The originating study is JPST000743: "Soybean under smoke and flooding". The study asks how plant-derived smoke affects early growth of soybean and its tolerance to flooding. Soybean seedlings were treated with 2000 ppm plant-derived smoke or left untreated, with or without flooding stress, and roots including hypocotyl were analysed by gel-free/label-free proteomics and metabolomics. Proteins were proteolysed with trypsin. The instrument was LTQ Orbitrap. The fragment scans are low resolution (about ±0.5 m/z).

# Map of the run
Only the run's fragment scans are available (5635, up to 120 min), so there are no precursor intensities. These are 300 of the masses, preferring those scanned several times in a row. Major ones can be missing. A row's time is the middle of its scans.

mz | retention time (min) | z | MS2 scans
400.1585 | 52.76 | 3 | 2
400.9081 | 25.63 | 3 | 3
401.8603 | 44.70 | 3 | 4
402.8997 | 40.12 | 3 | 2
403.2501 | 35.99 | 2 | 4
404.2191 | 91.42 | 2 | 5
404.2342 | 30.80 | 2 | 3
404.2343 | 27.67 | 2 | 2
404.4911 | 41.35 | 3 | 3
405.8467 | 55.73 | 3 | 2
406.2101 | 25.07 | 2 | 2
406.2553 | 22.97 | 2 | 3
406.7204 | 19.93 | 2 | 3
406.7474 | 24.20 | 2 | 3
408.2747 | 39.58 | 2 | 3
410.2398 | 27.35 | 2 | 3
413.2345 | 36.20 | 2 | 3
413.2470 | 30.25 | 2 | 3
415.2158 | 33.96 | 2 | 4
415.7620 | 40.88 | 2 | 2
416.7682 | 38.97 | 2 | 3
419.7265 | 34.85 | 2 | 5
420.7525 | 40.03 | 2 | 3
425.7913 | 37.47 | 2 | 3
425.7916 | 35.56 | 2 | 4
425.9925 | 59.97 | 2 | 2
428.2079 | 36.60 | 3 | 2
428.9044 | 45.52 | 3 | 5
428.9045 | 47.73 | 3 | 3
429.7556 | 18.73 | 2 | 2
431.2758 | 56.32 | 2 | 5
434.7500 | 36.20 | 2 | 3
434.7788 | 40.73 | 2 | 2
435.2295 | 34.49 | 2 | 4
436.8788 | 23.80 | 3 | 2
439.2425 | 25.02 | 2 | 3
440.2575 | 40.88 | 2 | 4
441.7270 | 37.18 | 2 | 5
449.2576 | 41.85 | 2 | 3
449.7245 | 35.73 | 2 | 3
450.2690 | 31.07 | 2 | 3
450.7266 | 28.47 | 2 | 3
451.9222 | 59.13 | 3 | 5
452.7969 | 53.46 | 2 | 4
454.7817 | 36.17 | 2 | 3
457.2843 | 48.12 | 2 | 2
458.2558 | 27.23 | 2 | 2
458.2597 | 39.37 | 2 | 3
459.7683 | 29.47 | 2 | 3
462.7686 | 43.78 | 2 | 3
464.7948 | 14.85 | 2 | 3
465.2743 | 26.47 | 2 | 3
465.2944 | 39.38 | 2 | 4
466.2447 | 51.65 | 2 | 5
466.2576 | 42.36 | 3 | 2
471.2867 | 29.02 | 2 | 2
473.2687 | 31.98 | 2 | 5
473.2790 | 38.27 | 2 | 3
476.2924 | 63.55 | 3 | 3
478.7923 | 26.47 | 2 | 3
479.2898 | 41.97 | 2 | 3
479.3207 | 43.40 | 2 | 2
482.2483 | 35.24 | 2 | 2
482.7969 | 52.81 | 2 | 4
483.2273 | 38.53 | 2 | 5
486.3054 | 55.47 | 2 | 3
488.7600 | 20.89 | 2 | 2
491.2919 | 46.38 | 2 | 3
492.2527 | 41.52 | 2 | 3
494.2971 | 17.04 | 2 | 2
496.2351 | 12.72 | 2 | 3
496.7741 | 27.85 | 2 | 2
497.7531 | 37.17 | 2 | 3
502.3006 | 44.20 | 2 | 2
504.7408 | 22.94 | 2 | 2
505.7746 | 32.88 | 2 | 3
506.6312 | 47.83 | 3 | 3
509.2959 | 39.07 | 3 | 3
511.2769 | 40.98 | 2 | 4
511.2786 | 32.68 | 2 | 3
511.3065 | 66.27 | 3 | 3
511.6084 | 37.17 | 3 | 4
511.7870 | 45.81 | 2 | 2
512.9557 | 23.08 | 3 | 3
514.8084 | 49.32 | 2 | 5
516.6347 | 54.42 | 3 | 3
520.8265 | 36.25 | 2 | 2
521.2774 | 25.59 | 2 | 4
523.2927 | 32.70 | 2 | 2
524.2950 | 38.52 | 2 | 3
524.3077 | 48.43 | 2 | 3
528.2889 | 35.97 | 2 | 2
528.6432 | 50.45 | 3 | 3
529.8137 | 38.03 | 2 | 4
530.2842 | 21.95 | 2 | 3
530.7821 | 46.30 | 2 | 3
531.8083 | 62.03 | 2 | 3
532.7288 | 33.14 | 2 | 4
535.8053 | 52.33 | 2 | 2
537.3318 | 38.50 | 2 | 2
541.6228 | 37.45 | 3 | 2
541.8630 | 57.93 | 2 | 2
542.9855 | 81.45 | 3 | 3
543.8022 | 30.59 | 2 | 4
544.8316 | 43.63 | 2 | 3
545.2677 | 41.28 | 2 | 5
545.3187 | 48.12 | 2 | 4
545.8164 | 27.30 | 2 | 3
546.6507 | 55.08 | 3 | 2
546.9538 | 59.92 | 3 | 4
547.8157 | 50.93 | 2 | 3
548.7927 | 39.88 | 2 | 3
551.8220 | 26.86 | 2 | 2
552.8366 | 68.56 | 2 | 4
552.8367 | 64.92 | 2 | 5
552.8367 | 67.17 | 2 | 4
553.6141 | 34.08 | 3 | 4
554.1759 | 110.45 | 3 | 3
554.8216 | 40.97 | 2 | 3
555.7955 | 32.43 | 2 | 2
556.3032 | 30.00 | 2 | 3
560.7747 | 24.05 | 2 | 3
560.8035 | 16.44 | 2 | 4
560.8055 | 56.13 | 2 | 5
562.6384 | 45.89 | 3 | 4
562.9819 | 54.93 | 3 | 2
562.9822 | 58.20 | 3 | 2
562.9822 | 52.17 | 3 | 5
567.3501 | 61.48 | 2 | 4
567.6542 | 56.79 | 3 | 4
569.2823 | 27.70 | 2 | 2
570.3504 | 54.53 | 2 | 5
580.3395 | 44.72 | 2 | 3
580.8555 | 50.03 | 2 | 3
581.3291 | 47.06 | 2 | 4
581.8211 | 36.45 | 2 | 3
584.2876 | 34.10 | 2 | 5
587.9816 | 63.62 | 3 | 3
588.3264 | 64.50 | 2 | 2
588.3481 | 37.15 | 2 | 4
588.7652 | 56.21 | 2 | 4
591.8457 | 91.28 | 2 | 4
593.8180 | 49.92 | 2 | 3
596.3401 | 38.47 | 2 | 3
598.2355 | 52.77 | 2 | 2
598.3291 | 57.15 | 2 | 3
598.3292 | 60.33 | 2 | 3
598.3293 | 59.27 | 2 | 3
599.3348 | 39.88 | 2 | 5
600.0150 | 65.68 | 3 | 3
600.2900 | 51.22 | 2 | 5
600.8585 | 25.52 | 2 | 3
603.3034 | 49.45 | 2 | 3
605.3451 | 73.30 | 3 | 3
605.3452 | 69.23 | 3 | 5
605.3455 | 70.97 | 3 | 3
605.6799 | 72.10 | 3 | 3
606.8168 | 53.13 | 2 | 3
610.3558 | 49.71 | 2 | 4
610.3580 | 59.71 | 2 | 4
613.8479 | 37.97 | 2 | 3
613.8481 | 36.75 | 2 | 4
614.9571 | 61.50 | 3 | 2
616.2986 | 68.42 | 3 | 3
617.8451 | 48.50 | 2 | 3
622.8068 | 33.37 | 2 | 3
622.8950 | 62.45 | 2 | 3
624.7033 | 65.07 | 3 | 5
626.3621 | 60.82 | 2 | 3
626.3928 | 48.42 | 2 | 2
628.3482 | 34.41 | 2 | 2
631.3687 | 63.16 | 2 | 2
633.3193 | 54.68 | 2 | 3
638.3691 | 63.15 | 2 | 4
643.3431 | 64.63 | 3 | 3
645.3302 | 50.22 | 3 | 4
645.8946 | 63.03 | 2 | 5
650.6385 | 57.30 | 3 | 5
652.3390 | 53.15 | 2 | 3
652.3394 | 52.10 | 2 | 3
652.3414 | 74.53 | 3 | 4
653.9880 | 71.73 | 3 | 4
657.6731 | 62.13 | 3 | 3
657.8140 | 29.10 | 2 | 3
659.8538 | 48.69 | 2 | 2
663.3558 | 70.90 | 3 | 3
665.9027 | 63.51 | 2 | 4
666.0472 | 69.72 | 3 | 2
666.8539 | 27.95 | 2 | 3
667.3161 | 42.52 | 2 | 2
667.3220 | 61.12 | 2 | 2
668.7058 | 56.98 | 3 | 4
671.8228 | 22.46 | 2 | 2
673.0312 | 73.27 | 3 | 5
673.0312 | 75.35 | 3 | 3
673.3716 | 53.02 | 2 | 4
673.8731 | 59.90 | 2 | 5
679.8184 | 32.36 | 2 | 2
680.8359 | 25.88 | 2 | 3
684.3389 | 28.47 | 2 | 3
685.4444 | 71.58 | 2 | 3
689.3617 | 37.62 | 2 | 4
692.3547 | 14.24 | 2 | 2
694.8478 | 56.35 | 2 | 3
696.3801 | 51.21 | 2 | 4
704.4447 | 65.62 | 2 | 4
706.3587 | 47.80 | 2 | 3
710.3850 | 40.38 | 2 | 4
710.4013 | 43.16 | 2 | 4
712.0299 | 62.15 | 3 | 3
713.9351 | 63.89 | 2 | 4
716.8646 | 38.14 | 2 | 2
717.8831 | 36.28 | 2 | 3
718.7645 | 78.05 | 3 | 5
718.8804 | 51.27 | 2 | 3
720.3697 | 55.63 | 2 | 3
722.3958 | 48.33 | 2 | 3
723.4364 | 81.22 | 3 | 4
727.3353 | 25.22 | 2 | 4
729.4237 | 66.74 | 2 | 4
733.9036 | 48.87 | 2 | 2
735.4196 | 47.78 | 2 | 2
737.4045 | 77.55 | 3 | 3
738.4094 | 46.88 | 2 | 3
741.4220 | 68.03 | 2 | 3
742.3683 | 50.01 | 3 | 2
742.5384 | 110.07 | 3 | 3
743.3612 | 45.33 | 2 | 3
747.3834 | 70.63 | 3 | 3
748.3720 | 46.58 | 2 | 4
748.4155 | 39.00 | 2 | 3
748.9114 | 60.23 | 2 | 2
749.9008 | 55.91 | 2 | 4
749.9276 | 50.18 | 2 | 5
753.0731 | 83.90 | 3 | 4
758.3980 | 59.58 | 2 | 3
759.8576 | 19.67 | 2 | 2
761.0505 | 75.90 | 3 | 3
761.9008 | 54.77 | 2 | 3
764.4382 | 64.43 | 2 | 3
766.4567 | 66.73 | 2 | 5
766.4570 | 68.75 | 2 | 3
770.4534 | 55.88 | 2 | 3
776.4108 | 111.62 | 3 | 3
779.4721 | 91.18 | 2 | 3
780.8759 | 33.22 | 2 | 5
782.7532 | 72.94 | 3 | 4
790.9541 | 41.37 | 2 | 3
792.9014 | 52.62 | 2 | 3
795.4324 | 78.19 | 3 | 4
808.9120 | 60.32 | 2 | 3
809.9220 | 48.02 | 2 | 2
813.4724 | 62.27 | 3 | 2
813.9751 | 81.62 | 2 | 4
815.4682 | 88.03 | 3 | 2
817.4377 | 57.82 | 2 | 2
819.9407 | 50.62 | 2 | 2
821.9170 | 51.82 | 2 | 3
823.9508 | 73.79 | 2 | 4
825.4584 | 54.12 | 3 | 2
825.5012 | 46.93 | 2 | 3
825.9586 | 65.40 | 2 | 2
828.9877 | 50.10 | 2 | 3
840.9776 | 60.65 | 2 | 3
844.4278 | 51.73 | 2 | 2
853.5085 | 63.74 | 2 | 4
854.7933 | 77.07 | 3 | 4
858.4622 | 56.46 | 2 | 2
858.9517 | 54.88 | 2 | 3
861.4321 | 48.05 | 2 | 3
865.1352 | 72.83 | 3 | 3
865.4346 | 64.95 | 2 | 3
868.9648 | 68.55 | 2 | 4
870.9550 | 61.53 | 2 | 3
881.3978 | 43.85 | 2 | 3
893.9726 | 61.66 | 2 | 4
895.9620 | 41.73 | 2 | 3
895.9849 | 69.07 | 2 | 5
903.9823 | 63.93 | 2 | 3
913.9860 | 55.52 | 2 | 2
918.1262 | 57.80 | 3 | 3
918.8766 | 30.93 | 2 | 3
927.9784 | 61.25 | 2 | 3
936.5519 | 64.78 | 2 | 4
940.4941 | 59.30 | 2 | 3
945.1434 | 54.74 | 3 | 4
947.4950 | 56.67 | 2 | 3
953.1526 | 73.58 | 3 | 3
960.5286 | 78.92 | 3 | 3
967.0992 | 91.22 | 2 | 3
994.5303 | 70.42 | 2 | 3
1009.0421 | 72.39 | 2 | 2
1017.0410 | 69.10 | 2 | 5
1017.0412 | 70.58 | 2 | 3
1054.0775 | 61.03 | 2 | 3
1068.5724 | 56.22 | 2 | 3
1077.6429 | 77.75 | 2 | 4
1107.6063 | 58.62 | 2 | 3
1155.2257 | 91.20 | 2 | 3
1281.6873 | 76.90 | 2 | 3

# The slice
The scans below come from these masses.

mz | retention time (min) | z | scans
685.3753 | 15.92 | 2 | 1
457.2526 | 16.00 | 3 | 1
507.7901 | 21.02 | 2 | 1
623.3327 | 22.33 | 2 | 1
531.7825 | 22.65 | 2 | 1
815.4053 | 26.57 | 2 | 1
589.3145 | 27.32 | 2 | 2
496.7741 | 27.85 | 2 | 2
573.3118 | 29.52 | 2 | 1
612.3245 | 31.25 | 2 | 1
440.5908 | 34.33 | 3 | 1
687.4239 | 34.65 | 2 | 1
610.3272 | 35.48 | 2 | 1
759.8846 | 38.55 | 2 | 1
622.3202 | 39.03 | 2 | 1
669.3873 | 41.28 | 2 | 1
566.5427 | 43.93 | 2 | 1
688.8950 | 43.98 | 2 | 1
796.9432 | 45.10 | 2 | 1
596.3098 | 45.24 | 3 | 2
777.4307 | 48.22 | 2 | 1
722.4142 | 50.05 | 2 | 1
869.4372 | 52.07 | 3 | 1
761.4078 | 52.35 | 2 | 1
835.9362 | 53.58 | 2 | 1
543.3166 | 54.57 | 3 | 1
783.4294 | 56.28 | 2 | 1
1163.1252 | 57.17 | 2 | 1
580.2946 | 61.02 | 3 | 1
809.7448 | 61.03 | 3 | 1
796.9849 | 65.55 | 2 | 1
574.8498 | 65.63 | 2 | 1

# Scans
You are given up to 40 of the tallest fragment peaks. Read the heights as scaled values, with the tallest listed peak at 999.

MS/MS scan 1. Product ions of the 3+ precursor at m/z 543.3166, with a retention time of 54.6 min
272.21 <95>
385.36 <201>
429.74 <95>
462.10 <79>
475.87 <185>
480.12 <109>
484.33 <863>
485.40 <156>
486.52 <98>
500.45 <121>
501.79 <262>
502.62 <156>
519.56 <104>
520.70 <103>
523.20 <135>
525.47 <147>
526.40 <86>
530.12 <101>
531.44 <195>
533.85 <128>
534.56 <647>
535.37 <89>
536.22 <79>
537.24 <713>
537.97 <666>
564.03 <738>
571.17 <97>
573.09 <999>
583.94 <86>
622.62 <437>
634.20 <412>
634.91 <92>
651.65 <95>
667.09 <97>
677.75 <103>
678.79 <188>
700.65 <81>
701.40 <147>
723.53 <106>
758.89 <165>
Labelled peaks: 484.33 y4; 480.12 b9²⁺; 573.09 b11²⁺ +SV; 622.62 b12²⁺ +V; 385.36 y3 or y7²⁺
Proposed sequence: GAAERFRAVSVVPLR - 0.40

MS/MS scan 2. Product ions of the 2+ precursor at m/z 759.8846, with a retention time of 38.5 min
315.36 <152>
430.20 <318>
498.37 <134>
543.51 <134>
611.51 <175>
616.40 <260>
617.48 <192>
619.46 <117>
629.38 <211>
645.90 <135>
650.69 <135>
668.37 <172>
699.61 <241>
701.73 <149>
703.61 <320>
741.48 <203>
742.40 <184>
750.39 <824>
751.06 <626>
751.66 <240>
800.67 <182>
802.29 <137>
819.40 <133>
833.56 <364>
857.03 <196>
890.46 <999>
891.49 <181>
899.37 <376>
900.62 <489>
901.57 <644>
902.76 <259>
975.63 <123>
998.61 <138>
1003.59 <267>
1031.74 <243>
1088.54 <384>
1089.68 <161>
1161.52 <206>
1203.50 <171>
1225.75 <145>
Labelled peaks: 833.56 y7; 890.46 y8 +G; 1003.59 y9 +I; 1161.52 y11 +GT; 703.61 y13²⁺ +PF; 629.38 b6; 498.37 b5-H2O; 611.51 b6-H2O; 668.37 b7-H2O; 998.61 a10; 750.39 parent-H2O²⁺; 891.49 y8+i
Proposed sequence: LPFGTIGPDQVC[Carbamidomethyl]SK - 0.85

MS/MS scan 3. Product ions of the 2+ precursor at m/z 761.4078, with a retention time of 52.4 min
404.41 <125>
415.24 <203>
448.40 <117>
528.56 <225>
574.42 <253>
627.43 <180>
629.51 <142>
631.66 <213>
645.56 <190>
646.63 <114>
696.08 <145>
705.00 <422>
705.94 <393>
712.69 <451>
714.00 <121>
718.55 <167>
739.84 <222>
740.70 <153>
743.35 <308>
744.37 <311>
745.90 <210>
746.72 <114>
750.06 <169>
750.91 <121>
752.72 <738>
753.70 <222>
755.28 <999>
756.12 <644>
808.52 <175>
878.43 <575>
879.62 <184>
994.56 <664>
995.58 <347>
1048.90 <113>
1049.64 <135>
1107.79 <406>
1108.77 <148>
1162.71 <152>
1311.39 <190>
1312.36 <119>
Labelled peaks: 404.41 y4; 574.42 y6 +GL; 645.56 y7 +A; 808.52 y8 +Y; 994.56 y10 +GE; 1107.79 y11 +L; 705.00 y14²⁺ +PGF; 415.24 b4; 528.56 b5 +L; 627.43 y7-H2O; 752.72 parent-H2O²⁺; 995.58 y10+i; 1108.77 y11+i
Proposed sequence: LPGFLGEYAGLTGAR - 0.99

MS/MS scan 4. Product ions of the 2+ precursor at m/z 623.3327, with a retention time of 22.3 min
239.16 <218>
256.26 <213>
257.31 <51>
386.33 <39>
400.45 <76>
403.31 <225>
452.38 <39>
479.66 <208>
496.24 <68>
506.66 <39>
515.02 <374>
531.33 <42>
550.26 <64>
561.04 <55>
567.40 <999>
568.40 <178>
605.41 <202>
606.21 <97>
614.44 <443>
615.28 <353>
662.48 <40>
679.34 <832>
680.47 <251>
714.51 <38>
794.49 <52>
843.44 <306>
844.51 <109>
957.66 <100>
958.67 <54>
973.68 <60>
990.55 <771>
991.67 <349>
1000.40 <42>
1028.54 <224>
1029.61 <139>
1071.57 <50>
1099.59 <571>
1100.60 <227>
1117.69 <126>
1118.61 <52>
Labelled peaks: 403.31 y4; 679.34 y6 +FE; 794.49 y7 +D; 990.55 y9 +PV; 256.26 b2 +VR; 452.38 b4 +PV; 567.40 b5 +D; 714.51 b6 +F; 843.44 b7 +E; 957.66 b8 +N; 1028.54 b9 +A; 515.02 b9²⁺; 1099.59 b10 +A; 386.33 y4-NH3; 662.48 y6-NH3; 239.16 b2-NH3; 1071.57 a10; 614.44 parent-H2O²⁺; 568.40 b5+i; 680.47 y6+i; 844.51 b7+i; 958.67 b8+i; 991.67 y9+i; 1029.61 b9+i; 1100.60 b10+i
Proposed sequence: VRPVDFENAAK - 0.99

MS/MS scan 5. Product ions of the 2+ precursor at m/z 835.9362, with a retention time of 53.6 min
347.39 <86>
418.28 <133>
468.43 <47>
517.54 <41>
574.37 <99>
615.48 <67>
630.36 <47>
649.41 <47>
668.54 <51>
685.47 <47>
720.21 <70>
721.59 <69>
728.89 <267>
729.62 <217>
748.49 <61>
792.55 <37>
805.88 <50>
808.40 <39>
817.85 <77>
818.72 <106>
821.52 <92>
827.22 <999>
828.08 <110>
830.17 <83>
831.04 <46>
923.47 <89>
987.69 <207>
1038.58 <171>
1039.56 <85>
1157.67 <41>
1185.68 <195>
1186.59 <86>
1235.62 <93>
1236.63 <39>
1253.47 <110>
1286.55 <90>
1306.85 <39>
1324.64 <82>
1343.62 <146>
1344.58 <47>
Labelled peaks: 347.39 y3 +SLK; 418.28 y4 +A; 517.54 y5 +V; 574.37 y6 +G; 721.59 y7 +F; 808.40 y8 +S; 923.47 y9 +D; 1038.58 y10 +D; 1185.68 y11 +F; 1286.55 y12 +T; 1343.62 y13 +G; 728.89 y14²⁺ +L; 748.49 b7; 1253.47 b12; 1324.64 b13 +A; 468.43 b5-H2O; 615.48 b6-H2O; 1235.62 b12-H2O; 827.22 parent-H2O²⁺; 1039.56 y10+i; 1186.59 y11+i; 1236.63 b12-H2O+i; 1344.58 y13+i
Proposed sequence: ITLGTFDDSFGVASLK - 0.99

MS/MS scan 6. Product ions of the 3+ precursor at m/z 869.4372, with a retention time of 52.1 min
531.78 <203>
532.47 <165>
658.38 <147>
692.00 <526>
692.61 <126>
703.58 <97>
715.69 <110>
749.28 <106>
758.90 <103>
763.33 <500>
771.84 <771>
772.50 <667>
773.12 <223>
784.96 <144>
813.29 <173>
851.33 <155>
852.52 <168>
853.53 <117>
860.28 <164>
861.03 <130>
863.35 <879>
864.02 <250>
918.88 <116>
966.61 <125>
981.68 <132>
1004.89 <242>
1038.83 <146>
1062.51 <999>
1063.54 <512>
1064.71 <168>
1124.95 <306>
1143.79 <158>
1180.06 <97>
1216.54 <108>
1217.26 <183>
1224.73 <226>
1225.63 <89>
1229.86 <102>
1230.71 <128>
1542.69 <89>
Labelled peaks: 658.38 y6; 771.84 y7 +L; 981.68 y9 +PL; 1038.83 y10 +G; 692.00 y13²⁺ +PSC[Carbamidomethyl]; 1004.89 y19²⁺; 852.52 b8; 1224.73 b11 +QED; 784.96 b14²⁺ +PSC[Carbamidomethyl]; 1124.95 b21²⁺; 1216.54 b23²⁺ +AI; 918.88 b17²⁺ or y17-H2O²⁺; 853.53 b8+i; 1225.63 b11+i
Proposed sequence: VTFHNPGVQEDPSC[Carbamidomethyl]GPLLDAIAIR - 0.90

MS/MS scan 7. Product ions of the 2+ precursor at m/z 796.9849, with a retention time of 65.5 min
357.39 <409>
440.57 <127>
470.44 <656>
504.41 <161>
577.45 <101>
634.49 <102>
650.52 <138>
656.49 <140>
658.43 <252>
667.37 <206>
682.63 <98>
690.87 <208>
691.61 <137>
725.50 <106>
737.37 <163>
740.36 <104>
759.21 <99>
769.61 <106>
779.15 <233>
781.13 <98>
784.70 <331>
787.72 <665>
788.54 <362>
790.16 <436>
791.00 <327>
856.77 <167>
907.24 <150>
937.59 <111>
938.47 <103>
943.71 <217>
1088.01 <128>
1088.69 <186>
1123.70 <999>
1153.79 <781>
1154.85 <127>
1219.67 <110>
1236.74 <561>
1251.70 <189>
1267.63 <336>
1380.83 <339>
Labelled peaks: 357.39 y3 +PLK; 470.44 y4 +L; 656.49 y6 +AD; 769.61 y7 +L; 856.77 y8 +S; 943.71 y9 +S; 1153.79 y11 +PL; 577.45 y11²⁺; 1267.63 y12 +N; 634.49 y12²⁺; 1380.83 y13 +L; 690.87 y13²⁺; 440.57 b4; 650.52 b6 +PL; 737.37 b7 +S; 937.59 b9 +SL; 1123.70 b11 +AD; 1236.74 b12 +L; 1219.67 b12-NH3; 787.72 parent-H2O²⁺; 1154.85 y11+i
Proposed sequence: IVLNPLSSLADLPLK - 0.50 or IVLNPISSLADLPLK - 0.50

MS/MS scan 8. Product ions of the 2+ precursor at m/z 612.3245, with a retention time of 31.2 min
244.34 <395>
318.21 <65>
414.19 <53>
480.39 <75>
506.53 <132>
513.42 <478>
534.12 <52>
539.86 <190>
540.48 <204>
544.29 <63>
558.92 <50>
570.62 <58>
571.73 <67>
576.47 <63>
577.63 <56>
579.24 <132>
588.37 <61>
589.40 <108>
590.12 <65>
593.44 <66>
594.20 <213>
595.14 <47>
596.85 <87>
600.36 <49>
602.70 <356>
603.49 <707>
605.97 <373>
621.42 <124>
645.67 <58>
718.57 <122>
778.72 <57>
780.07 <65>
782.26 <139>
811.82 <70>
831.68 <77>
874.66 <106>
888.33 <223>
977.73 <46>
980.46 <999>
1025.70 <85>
Labelled peaks: 244.34 y2 +PK; 831.68 y7; 888.33 y8 +G; 1025.70 y9 +H; 513.42 y9²⁺; 621.42 b6; 980.46 b9 +PFD; 318.21 b3-H2O; 593.44 a6; 506.53 b5 or y4; 718.57 y6 or b7
Proposed sequence: VVHGIDPFDPK - 0.99

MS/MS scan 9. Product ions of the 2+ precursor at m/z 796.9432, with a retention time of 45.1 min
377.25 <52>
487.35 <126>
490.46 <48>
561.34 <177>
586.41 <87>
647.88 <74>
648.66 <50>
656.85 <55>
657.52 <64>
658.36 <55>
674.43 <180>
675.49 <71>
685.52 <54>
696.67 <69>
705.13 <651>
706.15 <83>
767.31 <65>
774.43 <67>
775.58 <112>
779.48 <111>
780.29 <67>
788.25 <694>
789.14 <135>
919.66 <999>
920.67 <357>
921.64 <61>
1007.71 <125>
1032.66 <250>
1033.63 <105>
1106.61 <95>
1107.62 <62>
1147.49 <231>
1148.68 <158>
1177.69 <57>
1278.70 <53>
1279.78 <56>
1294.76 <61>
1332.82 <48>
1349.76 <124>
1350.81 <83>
Labelled peaks: 487.35 y5; 586.41 y6 +V; 685.52 y7 +V; 919.66 y9 +PH; 1032.66 y10 +L; 1294.76 y12 +FD; 647.88 y12²⁺; 705.13 y13²⁺ +N; 561.34 b5; 674.43 b6 +L; 1007.71 b9 +PHV; 1106.61 b10 +V; 1177.69 b11 +A; 1278.70 b12 +T; 1349.76 b13 +A; 657.52 b6-NH3; 1332.82 b13-NH3; 788.25 parent-H2O²⁺; 675.49 b6+i; 920.67 y9+i; 1033.63 y10+i; 1107.62 b10+i; 1350.81 b13+i
Proposed sequence: AINFDLPHVVATAPK - 0.99

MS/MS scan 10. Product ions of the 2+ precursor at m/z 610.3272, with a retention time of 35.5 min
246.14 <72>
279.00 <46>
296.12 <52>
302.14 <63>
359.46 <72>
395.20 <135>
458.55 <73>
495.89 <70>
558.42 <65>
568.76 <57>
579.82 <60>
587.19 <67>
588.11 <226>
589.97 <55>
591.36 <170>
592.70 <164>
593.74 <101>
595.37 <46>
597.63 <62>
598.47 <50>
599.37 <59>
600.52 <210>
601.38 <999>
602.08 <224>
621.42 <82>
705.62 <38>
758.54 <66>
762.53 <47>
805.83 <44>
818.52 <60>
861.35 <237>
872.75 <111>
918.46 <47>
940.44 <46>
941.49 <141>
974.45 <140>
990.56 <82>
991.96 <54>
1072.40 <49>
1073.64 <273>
Labelled peaks: 246.14 y2 +VK; 359.46 y3 +I; 458.55 y4 +V; 621.42 y5 +Y; 758.54 y6 +H; 872.75 y7 +N; 599.37 b5; 762.53 b6 +Y; 861.35 b7 +V; 974.45 b8 +I; 1073.64 b9 +V; 601.38 parent-H2O²⁺
Proposed sequence: [Acetyl]-GTFNHYVIVK - 0.99

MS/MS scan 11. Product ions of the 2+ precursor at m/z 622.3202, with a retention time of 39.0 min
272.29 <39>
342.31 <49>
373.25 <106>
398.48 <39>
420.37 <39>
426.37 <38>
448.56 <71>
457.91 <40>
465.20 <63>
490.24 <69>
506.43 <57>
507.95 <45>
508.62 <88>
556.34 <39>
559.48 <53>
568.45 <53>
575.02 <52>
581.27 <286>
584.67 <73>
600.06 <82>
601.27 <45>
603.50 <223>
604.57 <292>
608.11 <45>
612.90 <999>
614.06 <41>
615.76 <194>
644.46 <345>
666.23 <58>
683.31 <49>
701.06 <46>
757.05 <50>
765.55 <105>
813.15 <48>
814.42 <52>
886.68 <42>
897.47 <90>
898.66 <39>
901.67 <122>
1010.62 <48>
Labelled peaks: 272.29 y2 +PR; 814.42 b6; 901.67 y8 or b7; 612.90 parent-H2O²⁺
Proposed sequence: WRDVWASAPR - 0.90

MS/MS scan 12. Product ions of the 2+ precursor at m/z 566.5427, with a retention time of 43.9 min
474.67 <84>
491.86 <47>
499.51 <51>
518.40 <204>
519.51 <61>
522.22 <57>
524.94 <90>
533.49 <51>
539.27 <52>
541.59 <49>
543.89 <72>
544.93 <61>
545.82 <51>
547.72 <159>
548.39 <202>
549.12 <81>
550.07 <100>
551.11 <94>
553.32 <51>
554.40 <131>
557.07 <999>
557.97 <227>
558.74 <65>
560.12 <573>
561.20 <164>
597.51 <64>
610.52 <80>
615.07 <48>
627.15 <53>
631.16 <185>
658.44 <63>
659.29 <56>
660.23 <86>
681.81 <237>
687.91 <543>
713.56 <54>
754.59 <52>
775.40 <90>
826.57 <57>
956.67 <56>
Labelled peaks: -
Proposed sequence: unknown

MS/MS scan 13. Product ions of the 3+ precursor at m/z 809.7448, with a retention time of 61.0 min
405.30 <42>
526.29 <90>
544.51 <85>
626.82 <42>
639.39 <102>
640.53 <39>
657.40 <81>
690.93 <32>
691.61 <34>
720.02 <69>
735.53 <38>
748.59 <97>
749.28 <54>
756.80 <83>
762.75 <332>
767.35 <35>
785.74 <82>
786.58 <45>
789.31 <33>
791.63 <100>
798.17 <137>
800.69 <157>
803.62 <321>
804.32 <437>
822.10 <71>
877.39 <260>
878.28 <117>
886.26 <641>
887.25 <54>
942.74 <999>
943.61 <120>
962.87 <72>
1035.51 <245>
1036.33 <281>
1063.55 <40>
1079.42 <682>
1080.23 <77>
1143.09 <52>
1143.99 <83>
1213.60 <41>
Labelled peaks: 626.82 y11²⁺; 748.59 y13²⁺ +DE; 822.10 y14²⁺ +F; 886.26 y15²⁺ +Q; 942.74 y16²⁺ +I; 1079.42 y18²⁺ +SW; 720.02 y18³⁺; 762.75 y20³⁺ +GA; 544.51 b6; 657.40 b7 +I; 877.39 y15-H2O²⁺; 756.80 y20-H2O³⁺; 526.29 b6-H2O; 639.39 b7-H2O; 735.53 b14-H2O²⁺; 640.53 b7-H2O+i
Proposed sequence: AAGASWIQFDEPTLVLDLESHK - 0.90

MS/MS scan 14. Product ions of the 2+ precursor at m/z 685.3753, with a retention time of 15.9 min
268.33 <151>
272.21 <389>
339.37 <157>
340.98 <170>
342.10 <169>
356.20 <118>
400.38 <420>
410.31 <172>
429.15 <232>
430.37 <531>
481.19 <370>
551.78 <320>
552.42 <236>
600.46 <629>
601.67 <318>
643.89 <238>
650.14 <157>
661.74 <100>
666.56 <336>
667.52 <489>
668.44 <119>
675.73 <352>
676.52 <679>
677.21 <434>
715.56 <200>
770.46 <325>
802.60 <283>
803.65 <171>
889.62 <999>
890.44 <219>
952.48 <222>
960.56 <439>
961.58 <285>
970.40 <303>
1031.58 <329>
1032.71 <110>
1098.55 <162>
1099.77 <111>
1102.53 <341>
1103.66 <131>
Labelled peaks: 272.21 y2 +PR; 400.38 y3 +K; 600.46 y5 +SI; 715.56 y6 +D; 802.60 y7 +S; 889.62 y8 +S; 960.56 y9 +A; 1031.58 y10 +A; 1102.53 y11 +A; 551.78 y11²⁺; 650.14 y13²⁺ +PV; 268.33 b3 +APV; 339.37 b4 +A; 410.31 b5 +A; 481.19 b6 +A; 770.46 b9 +SSD; 970.40 b11 +SI; 1098.55 b12 +K; 952.48 b11-H2O; 676.52 parent-H2O²⁺; 803.65 y7+i; 890.44 y8+i; 961.58 y9+i; 1032.71 y10+i; 1103.66 y11+i
Proposed sequence: APVAAASSDSIKPR - 0.99

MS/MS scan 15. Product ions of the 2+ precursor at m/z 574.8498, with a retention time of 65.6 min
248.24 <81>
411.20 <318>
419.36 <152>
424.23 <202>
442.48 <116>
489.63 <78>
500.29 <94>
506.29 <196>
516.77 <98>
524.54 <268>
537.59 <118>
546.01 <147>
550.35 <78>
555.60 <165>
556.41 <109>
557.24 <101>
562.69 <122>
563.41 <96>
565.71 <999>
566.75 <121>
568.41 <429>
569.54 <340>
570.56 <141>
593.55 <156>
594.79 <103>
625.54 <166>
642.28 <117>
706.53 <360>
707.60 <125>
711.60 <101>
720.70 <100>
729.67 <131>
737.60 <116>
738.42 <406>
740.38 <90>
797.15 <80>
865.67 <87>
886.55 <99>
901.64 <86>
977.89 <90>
Labelled peaks: 248.24 y2 +TK; 411.20 y3 +Y; 524.54 y4 +L; 865.67 y7 +DLL; 489.63 y8²⁺ +L; 625.54 b6; 738.42 b7 +L; 901.64 b8 +Y; 506.29 y4-H2O; 565.71 parent-H2O²⁺
Proposed sequence: GILDLLLYTK - 0.95

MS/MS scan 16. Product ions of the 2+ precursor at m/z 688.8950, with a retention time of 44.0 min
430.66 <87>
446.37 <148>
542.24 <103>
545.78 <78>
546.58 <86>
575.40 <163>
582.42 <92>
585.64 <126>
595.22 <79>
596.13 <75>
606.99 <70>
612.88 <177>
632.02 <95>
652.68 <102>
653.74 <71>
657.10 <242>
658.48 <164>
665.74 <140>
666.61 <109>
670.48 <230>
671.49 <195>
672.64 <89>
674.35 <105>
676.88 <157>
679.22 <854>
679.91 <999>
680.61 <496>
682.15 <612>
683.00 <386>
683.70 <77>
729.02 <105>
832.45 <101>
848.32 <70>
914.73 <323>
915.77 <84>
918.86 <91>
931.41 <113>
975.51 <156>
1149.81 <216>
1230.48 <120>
Labelled peaks: 446.37 y4; 658.48 y6 +LV; 975.51 y9 +M[Oxidation]AV; 1149.81 y11 +SS; 575.40 y11²⁺; 832.45 b8; 931.41 b9 +V; 1230.48 b12 +SVL; 679.91 parent-H2O²⁺
Proposed sequence: INSSM[Oxidation]AVLVSVLK - 0.99

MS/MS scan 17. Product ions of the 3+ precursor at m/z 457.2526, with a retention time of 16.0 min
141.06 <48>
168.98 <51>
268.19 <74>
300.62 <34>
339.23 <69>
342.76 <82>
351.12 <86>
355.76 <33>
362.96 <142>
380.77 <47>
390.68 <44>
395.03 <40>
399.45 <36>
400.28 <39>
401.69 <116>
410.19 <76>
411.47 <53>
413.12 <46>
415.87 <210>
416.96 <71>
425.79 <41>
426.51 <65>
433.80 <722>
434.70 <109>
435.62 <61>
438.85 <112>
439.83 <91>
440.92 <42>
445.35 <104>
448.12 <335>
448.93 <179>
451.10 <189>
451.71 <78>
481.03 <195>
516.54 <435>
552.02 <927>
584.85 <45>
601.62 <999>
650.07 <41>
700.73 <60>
Same neutral mass as scan 14, in a different charge state and at about the same time. Shared peaks include that scan's b3, b4, b5, y3, y11²⁺ and y13²⁺.
Labelled peaks: 400.28 y3 +KPR; 401.69 y7²⁺; 445.35 y8²⁺ +S; 481.03 y9²⁺ +A; 516.54 y10²⁺ +A; 552.02 y11²⁺ +A; 601.62 y12²⁺ +V; 650.07 y13²⁺ +P; 433.80 y13³⁺; 168.98 b2 +AP; 268.19 b3 +V; 339.23 b4 +A; 410.19 b5 +A; 141.06 a2
Proposed sequence: APVAAASSDSIKPR - 0.99

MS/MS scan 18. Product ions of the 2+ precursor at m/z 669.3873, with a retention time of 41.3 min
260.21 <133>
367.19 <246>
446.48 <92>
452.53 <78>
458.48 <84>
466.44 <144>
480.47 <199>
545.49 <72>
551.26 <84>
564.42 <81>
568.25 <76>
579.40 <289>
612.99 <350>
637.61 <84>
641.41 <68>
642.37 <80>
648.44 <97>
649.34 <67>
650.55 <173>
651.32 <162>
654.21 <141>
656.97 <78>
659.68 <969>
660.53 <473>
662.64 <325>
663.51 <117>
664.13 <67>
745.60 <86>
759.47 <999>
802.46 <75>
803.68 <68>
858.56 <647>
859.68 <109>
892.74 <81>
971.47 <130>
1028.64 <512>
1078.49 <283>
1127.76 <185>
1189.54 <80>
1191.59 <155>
Labelled peaks: 260.21 y2 +LK; 446.48 y4 +GE; 759.47 y7 +SPE; 858.56 y8 +V; 971.47 y9 +L; 1028.64 y10 +G; 1127.76 y11 +V; 564.42 y11²⁺; 612.99 y12²⁺ +P; 367.19 b4; 480.47 b5 +L; 579.40 b6 +V; 892.74 b9 +SPE; 1078.49 b11 +GE; 1191.59 b12 +L; 648.44 b7-H2O; 745.60 b8-H2O; 452.53 a5; 859.68 y8+i
Proposed sequence: LPVGLVSPEGELK - 0.99

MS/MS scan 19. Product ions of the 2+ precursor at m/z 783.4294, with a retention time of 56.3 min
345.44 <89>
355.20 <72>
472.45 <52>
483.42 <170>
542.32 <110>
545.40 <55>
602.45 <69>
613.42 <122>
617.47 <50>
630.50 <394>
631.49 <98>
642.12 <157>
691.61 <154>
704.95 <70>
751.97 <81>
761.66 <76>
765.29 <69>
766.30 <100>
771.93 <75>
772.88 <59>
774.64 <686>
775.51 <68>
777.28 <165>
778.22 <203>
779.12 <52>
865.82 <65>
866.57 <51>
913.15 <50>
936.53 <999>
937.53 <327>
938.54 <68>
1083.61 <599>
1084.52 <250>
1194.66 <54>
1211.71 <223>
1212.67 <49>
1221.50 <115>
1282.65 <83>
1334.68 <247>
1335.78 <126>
Labelled peaks: 345.44 y3 +LGR; 545.40 y5 +TV; 936.53 y8 +PFM[Oxidation]; 1083.61 y9 +F; 542.32 y9²⁺; 1211.71 y10 +Q; 1282.65 y11 +A; 642.12 y11²⁺; 691.61 y12²⁺ +V; 355.20 b4; 483.42 b5 +Q; 630.50 b6 +F; 1221.50 b11; 1334.68 b12 +L; 1194.66 y10-NH3; 613.42 b6-NH3; 602.45 a6; 774.64 parent-H2O²⁺; 631.49 b6+i; 937.53 y8+i; 1084.52 y9+i; 1212.67 y10+i; 1335.78 b12+i
Proposed sequence: IAVAQFPFM[Oxidation]TVLGR - 0.99

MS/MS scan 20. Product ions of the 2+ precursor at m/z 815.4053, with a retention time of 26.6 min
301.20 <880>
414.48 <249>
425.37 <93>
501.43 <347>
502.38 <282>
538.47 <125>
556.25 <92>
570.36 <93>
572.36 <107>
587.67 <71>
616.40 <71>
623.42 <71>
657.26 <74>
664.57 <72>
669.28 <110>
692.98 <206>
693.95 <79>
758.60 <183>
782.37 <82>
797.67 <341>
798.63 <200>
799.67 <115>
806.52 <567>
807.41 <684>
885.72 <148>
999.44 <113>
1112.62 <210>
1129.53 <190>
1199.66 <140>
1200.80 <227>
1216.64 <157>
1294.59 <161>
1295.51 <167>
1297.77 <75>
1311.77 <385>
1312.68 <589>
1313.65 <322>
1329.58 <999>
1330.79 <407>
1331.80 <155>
Labelled peaks: 301.20 y3 +PGK; 414.48 y4 +L; 501.43 y5 +S; 572.36 y6 +A; 885.72 y10; 999.44 y11 +N; 1112.62 y12 +L; 1199.66 y13 +S; 664.57 y14²⁺ +Q; 692.98 y15²⁺ +G; 758.60 y16²⁺ +M; 1129.53 b12; 1216.64 b13 +S; 1329.58 b14 +L; 1311.77 b14-H2O; 1312.68 b14-NH3; 806.52 parent-H2O²⁺; 1313.65 b14-NH3+i
Proposed sequence: NMGQSLNAGNAASLPGK - 0.99

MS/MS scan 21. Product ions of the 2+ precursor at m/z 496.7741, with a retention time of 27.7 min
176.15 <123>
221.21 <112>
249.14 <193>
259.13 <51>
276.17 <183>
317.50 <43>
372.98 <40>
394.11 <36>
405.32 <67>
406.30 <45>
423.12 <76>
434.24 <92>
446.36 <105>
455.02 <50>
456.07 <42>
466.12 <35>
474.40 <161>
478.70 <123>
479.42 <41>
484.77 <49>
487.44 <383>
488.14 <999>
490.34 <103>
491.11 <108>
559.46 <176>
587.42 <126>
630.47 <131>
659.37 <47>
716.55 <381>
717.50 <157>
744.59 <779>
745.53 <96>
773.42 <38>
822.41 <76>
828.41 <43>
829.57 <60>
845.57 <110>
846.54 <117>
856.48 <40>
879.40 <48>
Labelled peaks: 317.50 y3 +AVK; 446.36 y4 +E; 559.46 y5 +L; 630.47 y6 +A; 744.59 y7 +N; 372.98 y7²⁺; 845.57 y8 +T; 249.14 b2 +FT; 434.24 b4 +NA; 846.54 b8; 659.37 b6-NH3; 829.57 b8-NH3; 221.21 a2; 488.14 parent-H2O²⁺; 745.53 y7+i
Proposed sequence: FTNALEAVK - 0.99

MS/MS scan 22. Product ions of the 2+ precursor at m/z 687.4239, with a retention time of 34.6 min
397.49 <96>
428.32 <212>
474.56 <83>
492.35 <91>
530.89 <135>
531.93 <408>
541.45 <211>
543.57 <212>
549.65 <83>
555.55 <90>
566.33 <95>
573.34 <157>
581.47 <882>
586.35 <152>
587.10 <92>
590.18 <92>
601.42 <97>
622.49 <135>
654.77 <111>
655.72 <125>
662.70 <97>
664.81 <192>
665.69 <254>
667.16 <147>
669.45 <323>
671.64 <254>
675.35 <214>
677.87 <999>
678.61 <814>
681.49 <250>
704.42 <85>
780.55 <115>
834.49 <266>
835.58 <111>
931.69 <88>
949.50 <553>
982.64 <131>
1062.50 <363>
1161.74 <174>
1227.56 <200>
Labelled peaks: 543.57 y5; 671.64 y6 +K; 834.49 y7 +Y; 949.50 y8 +D; 1062.50 y9 +I; 531.93 y9²⁺; 1161.74 y10 +V; 581.47 y10²⁺; 1227.56 b11; 428.32 y4-H2O; 678.61 parent-H2O²⁺; 835.58 y7+i
Proposed sequence: VIVIDYKPTVVK - 0.99

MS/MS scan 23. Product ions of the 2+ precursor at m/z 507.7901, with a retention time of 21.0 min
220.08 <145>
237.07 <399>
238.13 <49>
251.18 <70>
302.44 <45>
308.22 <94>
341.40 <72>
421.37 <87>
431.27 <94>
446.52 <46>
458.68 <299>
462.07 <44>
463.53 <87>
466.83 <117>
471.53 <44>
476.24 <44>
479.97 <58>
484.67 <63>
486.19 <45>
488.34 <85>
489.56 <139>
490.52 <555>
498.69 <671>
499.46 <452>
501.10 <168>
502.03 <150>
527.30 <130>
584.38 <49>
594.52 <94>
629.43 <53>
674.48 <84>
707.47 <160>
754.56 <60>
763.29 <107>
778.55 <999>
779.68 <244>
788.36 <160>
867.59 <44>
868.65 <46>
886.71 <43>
Labelled peaks: 431.27 y4; 594.52 y5 +Y; 707.47 y6 +L; 778.55 y7 +A; 458.68 y8²⁺ +H; 237.07 b2 +VH; 308.22 b3 +A; 421.37 b4 +L; 584.38 b5 +Y; 754.56 b7 +GL; 868.65 b8 +N; 498.69 parent-H2O²⁺; 779.68 y7+i
Proposed sequence: VHALYGLNK - 0.99

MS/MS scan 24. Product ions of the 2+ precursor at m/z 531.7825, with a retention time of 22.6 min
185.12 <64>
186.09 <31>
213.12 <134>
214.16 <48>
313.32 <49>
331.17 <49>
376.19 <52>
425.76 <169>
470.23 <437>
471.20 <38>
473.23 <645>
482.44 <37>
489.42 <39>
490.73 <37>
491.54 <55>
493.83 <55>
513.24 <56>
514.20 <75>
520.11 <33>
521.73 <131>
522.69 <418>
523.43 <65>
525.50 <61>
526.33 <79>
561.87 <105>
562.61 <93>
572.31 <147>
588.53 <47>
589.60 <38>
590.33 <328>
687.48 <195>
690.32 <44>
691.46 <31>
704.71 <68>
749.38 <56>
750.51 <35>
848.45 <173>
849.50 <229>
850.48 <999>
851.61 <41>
Labelled peaks: 473.23 y4; 572.31 y5 +V; 850.48 y7 +YD; 425.76 y7²⁺; 482.44 y8²⁺ +L; 213.12 b2 +VL; 590.33 b5 +YDV; 185.12 a2; 687.48 y6 or b6; 522.69 parent-H2O²⁺; 851.61 y7+i
Proposed sequence: VLYDVPNSR - 0.99

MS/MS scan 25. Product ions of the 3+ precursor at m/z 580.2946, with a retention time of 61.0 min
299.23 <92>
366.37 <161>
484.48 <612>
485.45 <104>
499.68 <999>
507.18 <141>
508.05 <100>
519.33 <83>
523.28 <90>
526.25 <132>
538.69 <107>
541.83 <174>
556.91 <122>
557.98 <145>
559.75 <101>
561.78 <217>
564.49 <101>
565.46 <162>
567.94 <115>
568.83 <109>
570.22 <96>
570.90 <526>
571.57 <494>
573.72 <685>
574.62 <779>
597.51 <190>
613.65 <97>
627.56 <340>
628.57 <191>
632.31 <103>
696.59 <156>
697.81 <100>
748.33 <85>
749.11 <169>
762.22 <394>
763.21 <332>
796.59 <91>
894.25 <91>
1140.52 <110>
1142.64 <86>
Labelled peaks: -
Proposed sequence: no reliable match

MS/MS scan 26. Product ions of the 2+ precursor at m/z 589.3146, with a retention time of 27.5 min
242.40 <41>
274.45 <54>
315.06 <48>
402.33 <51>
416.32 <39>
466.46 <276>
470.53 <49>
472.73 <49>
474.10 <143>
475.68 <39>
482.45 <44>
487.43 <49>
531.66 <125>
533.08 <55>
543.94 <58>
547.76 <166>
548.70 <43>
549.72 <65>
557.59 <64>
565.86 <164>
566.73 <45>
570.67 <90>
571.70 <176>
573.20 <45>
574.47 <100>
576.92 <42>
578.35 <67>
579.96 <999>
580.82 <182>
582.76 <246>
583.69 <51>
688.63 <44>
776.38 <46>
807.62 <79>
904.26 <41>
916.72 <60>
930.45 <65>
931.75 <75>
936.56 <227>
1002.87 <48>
Labelled peaks: 274.45 y2 +VR; 402.33 y3 +Q; 531.66 y4 +E; 807.62 y6 +YL; 936.56 y7 +E; 533.08 y8²⁺ +Q; 242.40 b2 +LQ; 776.38 b6; 579.96 parent-H2O²⁺
Proposed sequence: LQEYLEQVR - 0.99

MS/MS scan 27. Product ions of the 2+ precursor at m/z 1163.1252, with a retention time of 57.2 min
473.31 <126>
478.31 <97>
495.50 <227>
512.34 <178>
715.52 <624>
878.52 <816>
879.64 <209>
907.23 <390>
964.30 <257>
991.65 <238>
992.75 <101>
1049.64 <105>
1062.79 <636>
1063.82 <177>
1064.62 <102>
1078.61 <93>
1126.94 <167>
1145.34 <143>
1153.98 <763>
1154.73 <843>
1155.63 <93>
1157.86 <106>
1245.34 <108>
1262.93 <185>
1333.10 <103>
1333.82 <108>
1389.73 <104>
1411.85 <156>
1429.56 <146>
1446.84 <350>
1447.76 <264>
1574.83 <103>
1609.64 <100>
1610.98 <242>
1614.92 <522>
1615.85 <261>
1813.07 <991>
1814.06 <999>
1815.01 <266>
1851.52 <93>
Labelled peaks: 473.31 y4; 715.52 y6 +NQ; 878.52 y7 +Y; 991.65 y8 +L; 1062.79 y9 +A; 1389.73 y12 +EVV; 1614.92 y14 +PQ; 1813.07 y16 +PT; 907.23 y16²⁺; 512.34 b5; 1333.82 b13; 1446.84 b14 +L; 495.50 b5-NH3; 1153.98 parent-H2O²⁺; 879.64 y7+i; 992.75 y8+i; 1063.82 y9+i; 1447.76 b14+i; 1615.85 y14+i; 1814.06 y16+i
Proposed sequence: LGNNLPTPQEVVALYNQANIR isolated at M+1 - 0.90

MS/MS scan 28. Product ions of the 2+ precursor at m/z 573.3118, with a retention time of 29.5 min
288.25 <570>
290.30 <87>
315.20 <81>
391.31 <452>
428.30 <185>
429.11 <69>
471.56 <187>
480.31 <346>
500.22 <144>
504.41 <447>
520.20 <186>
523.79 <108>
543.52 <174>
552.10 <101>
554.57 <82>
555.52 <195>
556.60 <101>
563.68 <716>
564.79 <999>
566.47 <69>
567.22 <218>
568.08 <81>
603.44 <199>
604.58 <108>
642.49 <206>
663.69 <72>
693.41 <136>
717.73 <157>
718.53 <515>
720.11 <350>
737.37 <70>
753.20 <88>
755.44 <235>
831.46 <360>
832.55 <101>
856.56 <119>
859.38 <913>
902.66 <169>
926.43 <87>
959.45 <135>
Labelled peaks: 290.30 y2 +DR; 391.31 y3 +T; 504.41 y4 +I; 603.44 y5 +V; 718.53 y6 +D; 831.46 y7 +L; 959.45 y8 +Q; 480.31 y8²⁺; 523.79 y9²⁺ +S; 315.20 b3 +VSQ; 428.30 b4 +L; 543.52 b5 +D; 642.49 b6 +V; 755.44 b7 +I; 856.56 b8 +T; 737.37 b7-H2O; 564.79 parent-H2O²⁺; 429.11 b4+i; 832.55 y7+i
Proposed sequence: VSQLDVITDR - 0.99

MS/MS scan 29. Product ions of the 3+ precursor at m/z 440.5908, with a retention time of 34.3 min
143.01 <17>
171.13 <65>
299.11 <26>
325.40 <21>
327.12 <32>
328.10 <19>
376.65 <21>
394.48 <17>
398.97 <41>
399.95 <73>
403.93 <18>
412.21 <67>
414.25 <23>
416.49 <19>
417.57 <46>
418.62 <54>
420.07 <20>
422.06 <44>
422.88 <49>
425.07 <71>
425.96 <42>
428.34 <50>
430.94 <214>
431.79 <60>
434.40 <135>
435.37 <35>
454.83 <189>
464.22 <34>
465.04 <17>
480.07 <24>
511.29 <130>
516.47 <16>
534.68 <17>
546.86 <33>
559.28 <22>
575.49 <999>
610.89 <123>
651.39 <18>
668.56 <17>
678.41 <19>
Labelled peaks: 454.83 y8²⁺; 511.29 y9²⁺ +I; 546.86 y10²⁺ +A; 610.89 y12²⁺ +AG; 171.13 b2 +VA; 299.11 b4 +GA; 412.21 b5 +I; 575.49 y11²⁺ or y5
Proposed sequence: VAGAIPVHPGFVR - 0.99

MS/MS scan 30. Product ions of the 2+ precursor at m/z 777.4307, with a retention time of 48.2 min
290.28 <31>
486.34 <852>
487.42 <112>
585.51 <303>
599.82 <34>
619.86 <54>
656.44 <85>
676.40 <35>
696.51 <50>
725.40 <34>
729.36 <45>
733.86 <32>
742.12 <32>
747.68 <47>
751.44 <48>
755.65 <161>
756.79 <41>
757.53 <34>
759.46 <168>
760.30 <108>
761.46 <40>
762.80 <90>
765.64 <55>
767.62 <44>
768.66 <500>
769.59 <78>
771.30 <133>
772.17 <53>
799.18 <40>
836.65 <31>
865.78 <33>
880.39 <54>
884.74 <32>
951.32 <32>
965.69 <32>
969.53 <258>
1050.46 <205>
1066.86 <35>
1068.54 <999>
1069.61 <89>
Labelled peaks: 290.28 y2 +DR; 585.51 y5 +VPV; 656.44 y6 +A; 1068.54 y10; 969.53 b10; 751.44 b8-H2O; 486.34 y4 or b5; 1050.46 b11-H2O or y10-H2O; 768.66 parent-H2O²⁺; 1069.61 y10+i
Proposed sequence: SVADIIAVEAVPVDR - 0.99

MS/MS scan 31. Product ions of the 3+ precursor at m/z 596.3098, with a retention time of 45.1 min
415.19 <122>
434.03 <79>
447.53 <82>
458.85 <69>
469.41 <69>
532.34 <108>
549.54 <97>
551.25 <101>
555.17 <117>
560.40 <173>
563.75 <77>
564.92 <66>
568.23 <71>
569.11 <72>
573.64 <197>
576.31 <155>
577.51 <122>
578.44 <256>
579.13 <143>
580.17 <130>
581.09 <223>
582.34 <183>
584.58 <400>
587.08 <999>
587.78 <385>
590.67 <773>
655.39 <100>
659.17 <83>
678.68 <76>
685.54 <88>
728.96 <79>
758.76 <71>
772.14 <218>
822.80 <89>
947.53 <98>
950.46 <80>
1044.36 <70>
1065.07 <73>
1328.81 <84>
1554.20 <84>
Labelled peaks: -
Proposed sequence: unidentified

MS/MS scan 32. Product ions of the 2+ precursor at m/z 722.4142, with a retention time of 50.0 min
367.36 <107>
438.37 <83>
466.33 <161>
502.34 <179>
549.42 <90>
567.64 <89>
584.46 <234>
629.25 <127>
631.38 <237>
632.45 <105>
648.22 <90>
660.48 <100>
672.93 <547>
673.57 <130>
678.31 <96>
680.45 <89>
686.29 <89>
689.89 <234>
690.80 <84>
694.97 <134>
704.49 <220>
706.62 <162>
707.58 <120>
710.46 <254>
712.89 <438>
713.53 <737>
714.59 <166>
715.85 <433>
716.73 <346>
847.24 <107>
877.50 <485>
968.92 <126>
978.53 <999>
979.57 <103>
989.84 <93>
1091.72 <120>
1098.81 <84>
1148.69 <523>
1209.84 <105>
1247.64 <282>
Labelled peaks: 502.34 y5; 631.38 y6 +E; 877.50 y8 +FV; 978.53 y9 +T; 1091.72 y10 +I; 1148.69 y11 +G; 1247.64 y12 +V; 672.93 y13²⁺ +P; 466.33 b5; 549.42 b6-H2O; 438.37 a5; 713.53 parent-H2O²⁺; 632.45 y6+i; 979.57 y9+i
Proposed sequence: VPVGITFVENAVAK - 0.99

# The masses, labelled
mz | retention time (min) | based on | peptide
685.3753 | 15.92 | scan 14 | APVAAASSDSIKPR
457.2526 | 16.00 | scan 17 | APVAAASSDSIKPR
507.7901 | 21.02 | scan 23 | VHALYGLNK
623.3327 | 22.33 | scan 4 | VRPVDFENAAK
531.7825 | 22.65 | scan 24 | VLYDVPNSR
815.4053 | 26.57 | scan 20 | NMGQSLNAGNAASLPGK
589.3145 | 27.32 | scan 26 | LQEYLEQVR
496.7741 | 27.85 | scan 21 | FTNALEAVK
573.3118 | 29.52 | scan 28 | VSQLDVITDR
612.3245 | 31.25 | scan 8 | VVHGIDPFDPK
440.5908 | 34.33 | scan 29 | VAGAIPVHPGFVR
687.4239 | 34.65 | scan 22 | VIVIDYKPTVVK
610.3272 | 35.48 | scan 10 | [Acetyl]-GTFNHYVIVK
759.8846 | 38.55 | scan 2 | LPFGTIGPDQVC[Carbamidomethyl]SK
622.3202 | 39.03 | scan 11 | WRDVWASAPR
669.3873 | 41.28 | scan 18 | LPVGLVSPEGELK
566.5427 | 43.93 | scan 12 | unlabelled
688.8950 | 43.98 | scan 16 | INSSM[Oxidation]AVLVSVLK
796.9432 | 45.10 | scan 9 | AINFDLPHVVATAPK
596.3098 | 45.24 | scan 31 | unlabelled
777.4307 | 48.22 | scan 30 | SVADIIAVEAVPVDR
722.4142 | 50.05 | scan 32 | VPVGITFVENAVAK
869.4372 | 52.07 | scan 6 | VTFHNPGVQEDPSC[Carbamidomethyl]GPLLDAIAIR
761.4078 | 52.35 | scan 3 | LPGFLGEYAGLTGAR
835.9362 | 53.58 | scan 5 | ITLGTFDDSFGVASLK
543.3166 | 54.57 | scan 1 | GAAERFRAVSVVPLR (only a guess)
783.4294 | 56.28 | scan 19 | IAVAQFPFM[Oxidation]TVLGR
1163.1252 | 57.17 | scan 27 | LGNNLPTPQEVVALYNQANIR isolated at M+1
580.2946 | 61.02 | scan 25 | unlabelled
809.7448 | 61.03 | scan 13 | AAGASWIQFDEPTLVLDLESHK
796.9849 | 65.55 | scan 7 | IVLNPLSSLADLPLK (I or L uncertain)
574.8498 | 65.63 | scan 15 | GILDLLLYTK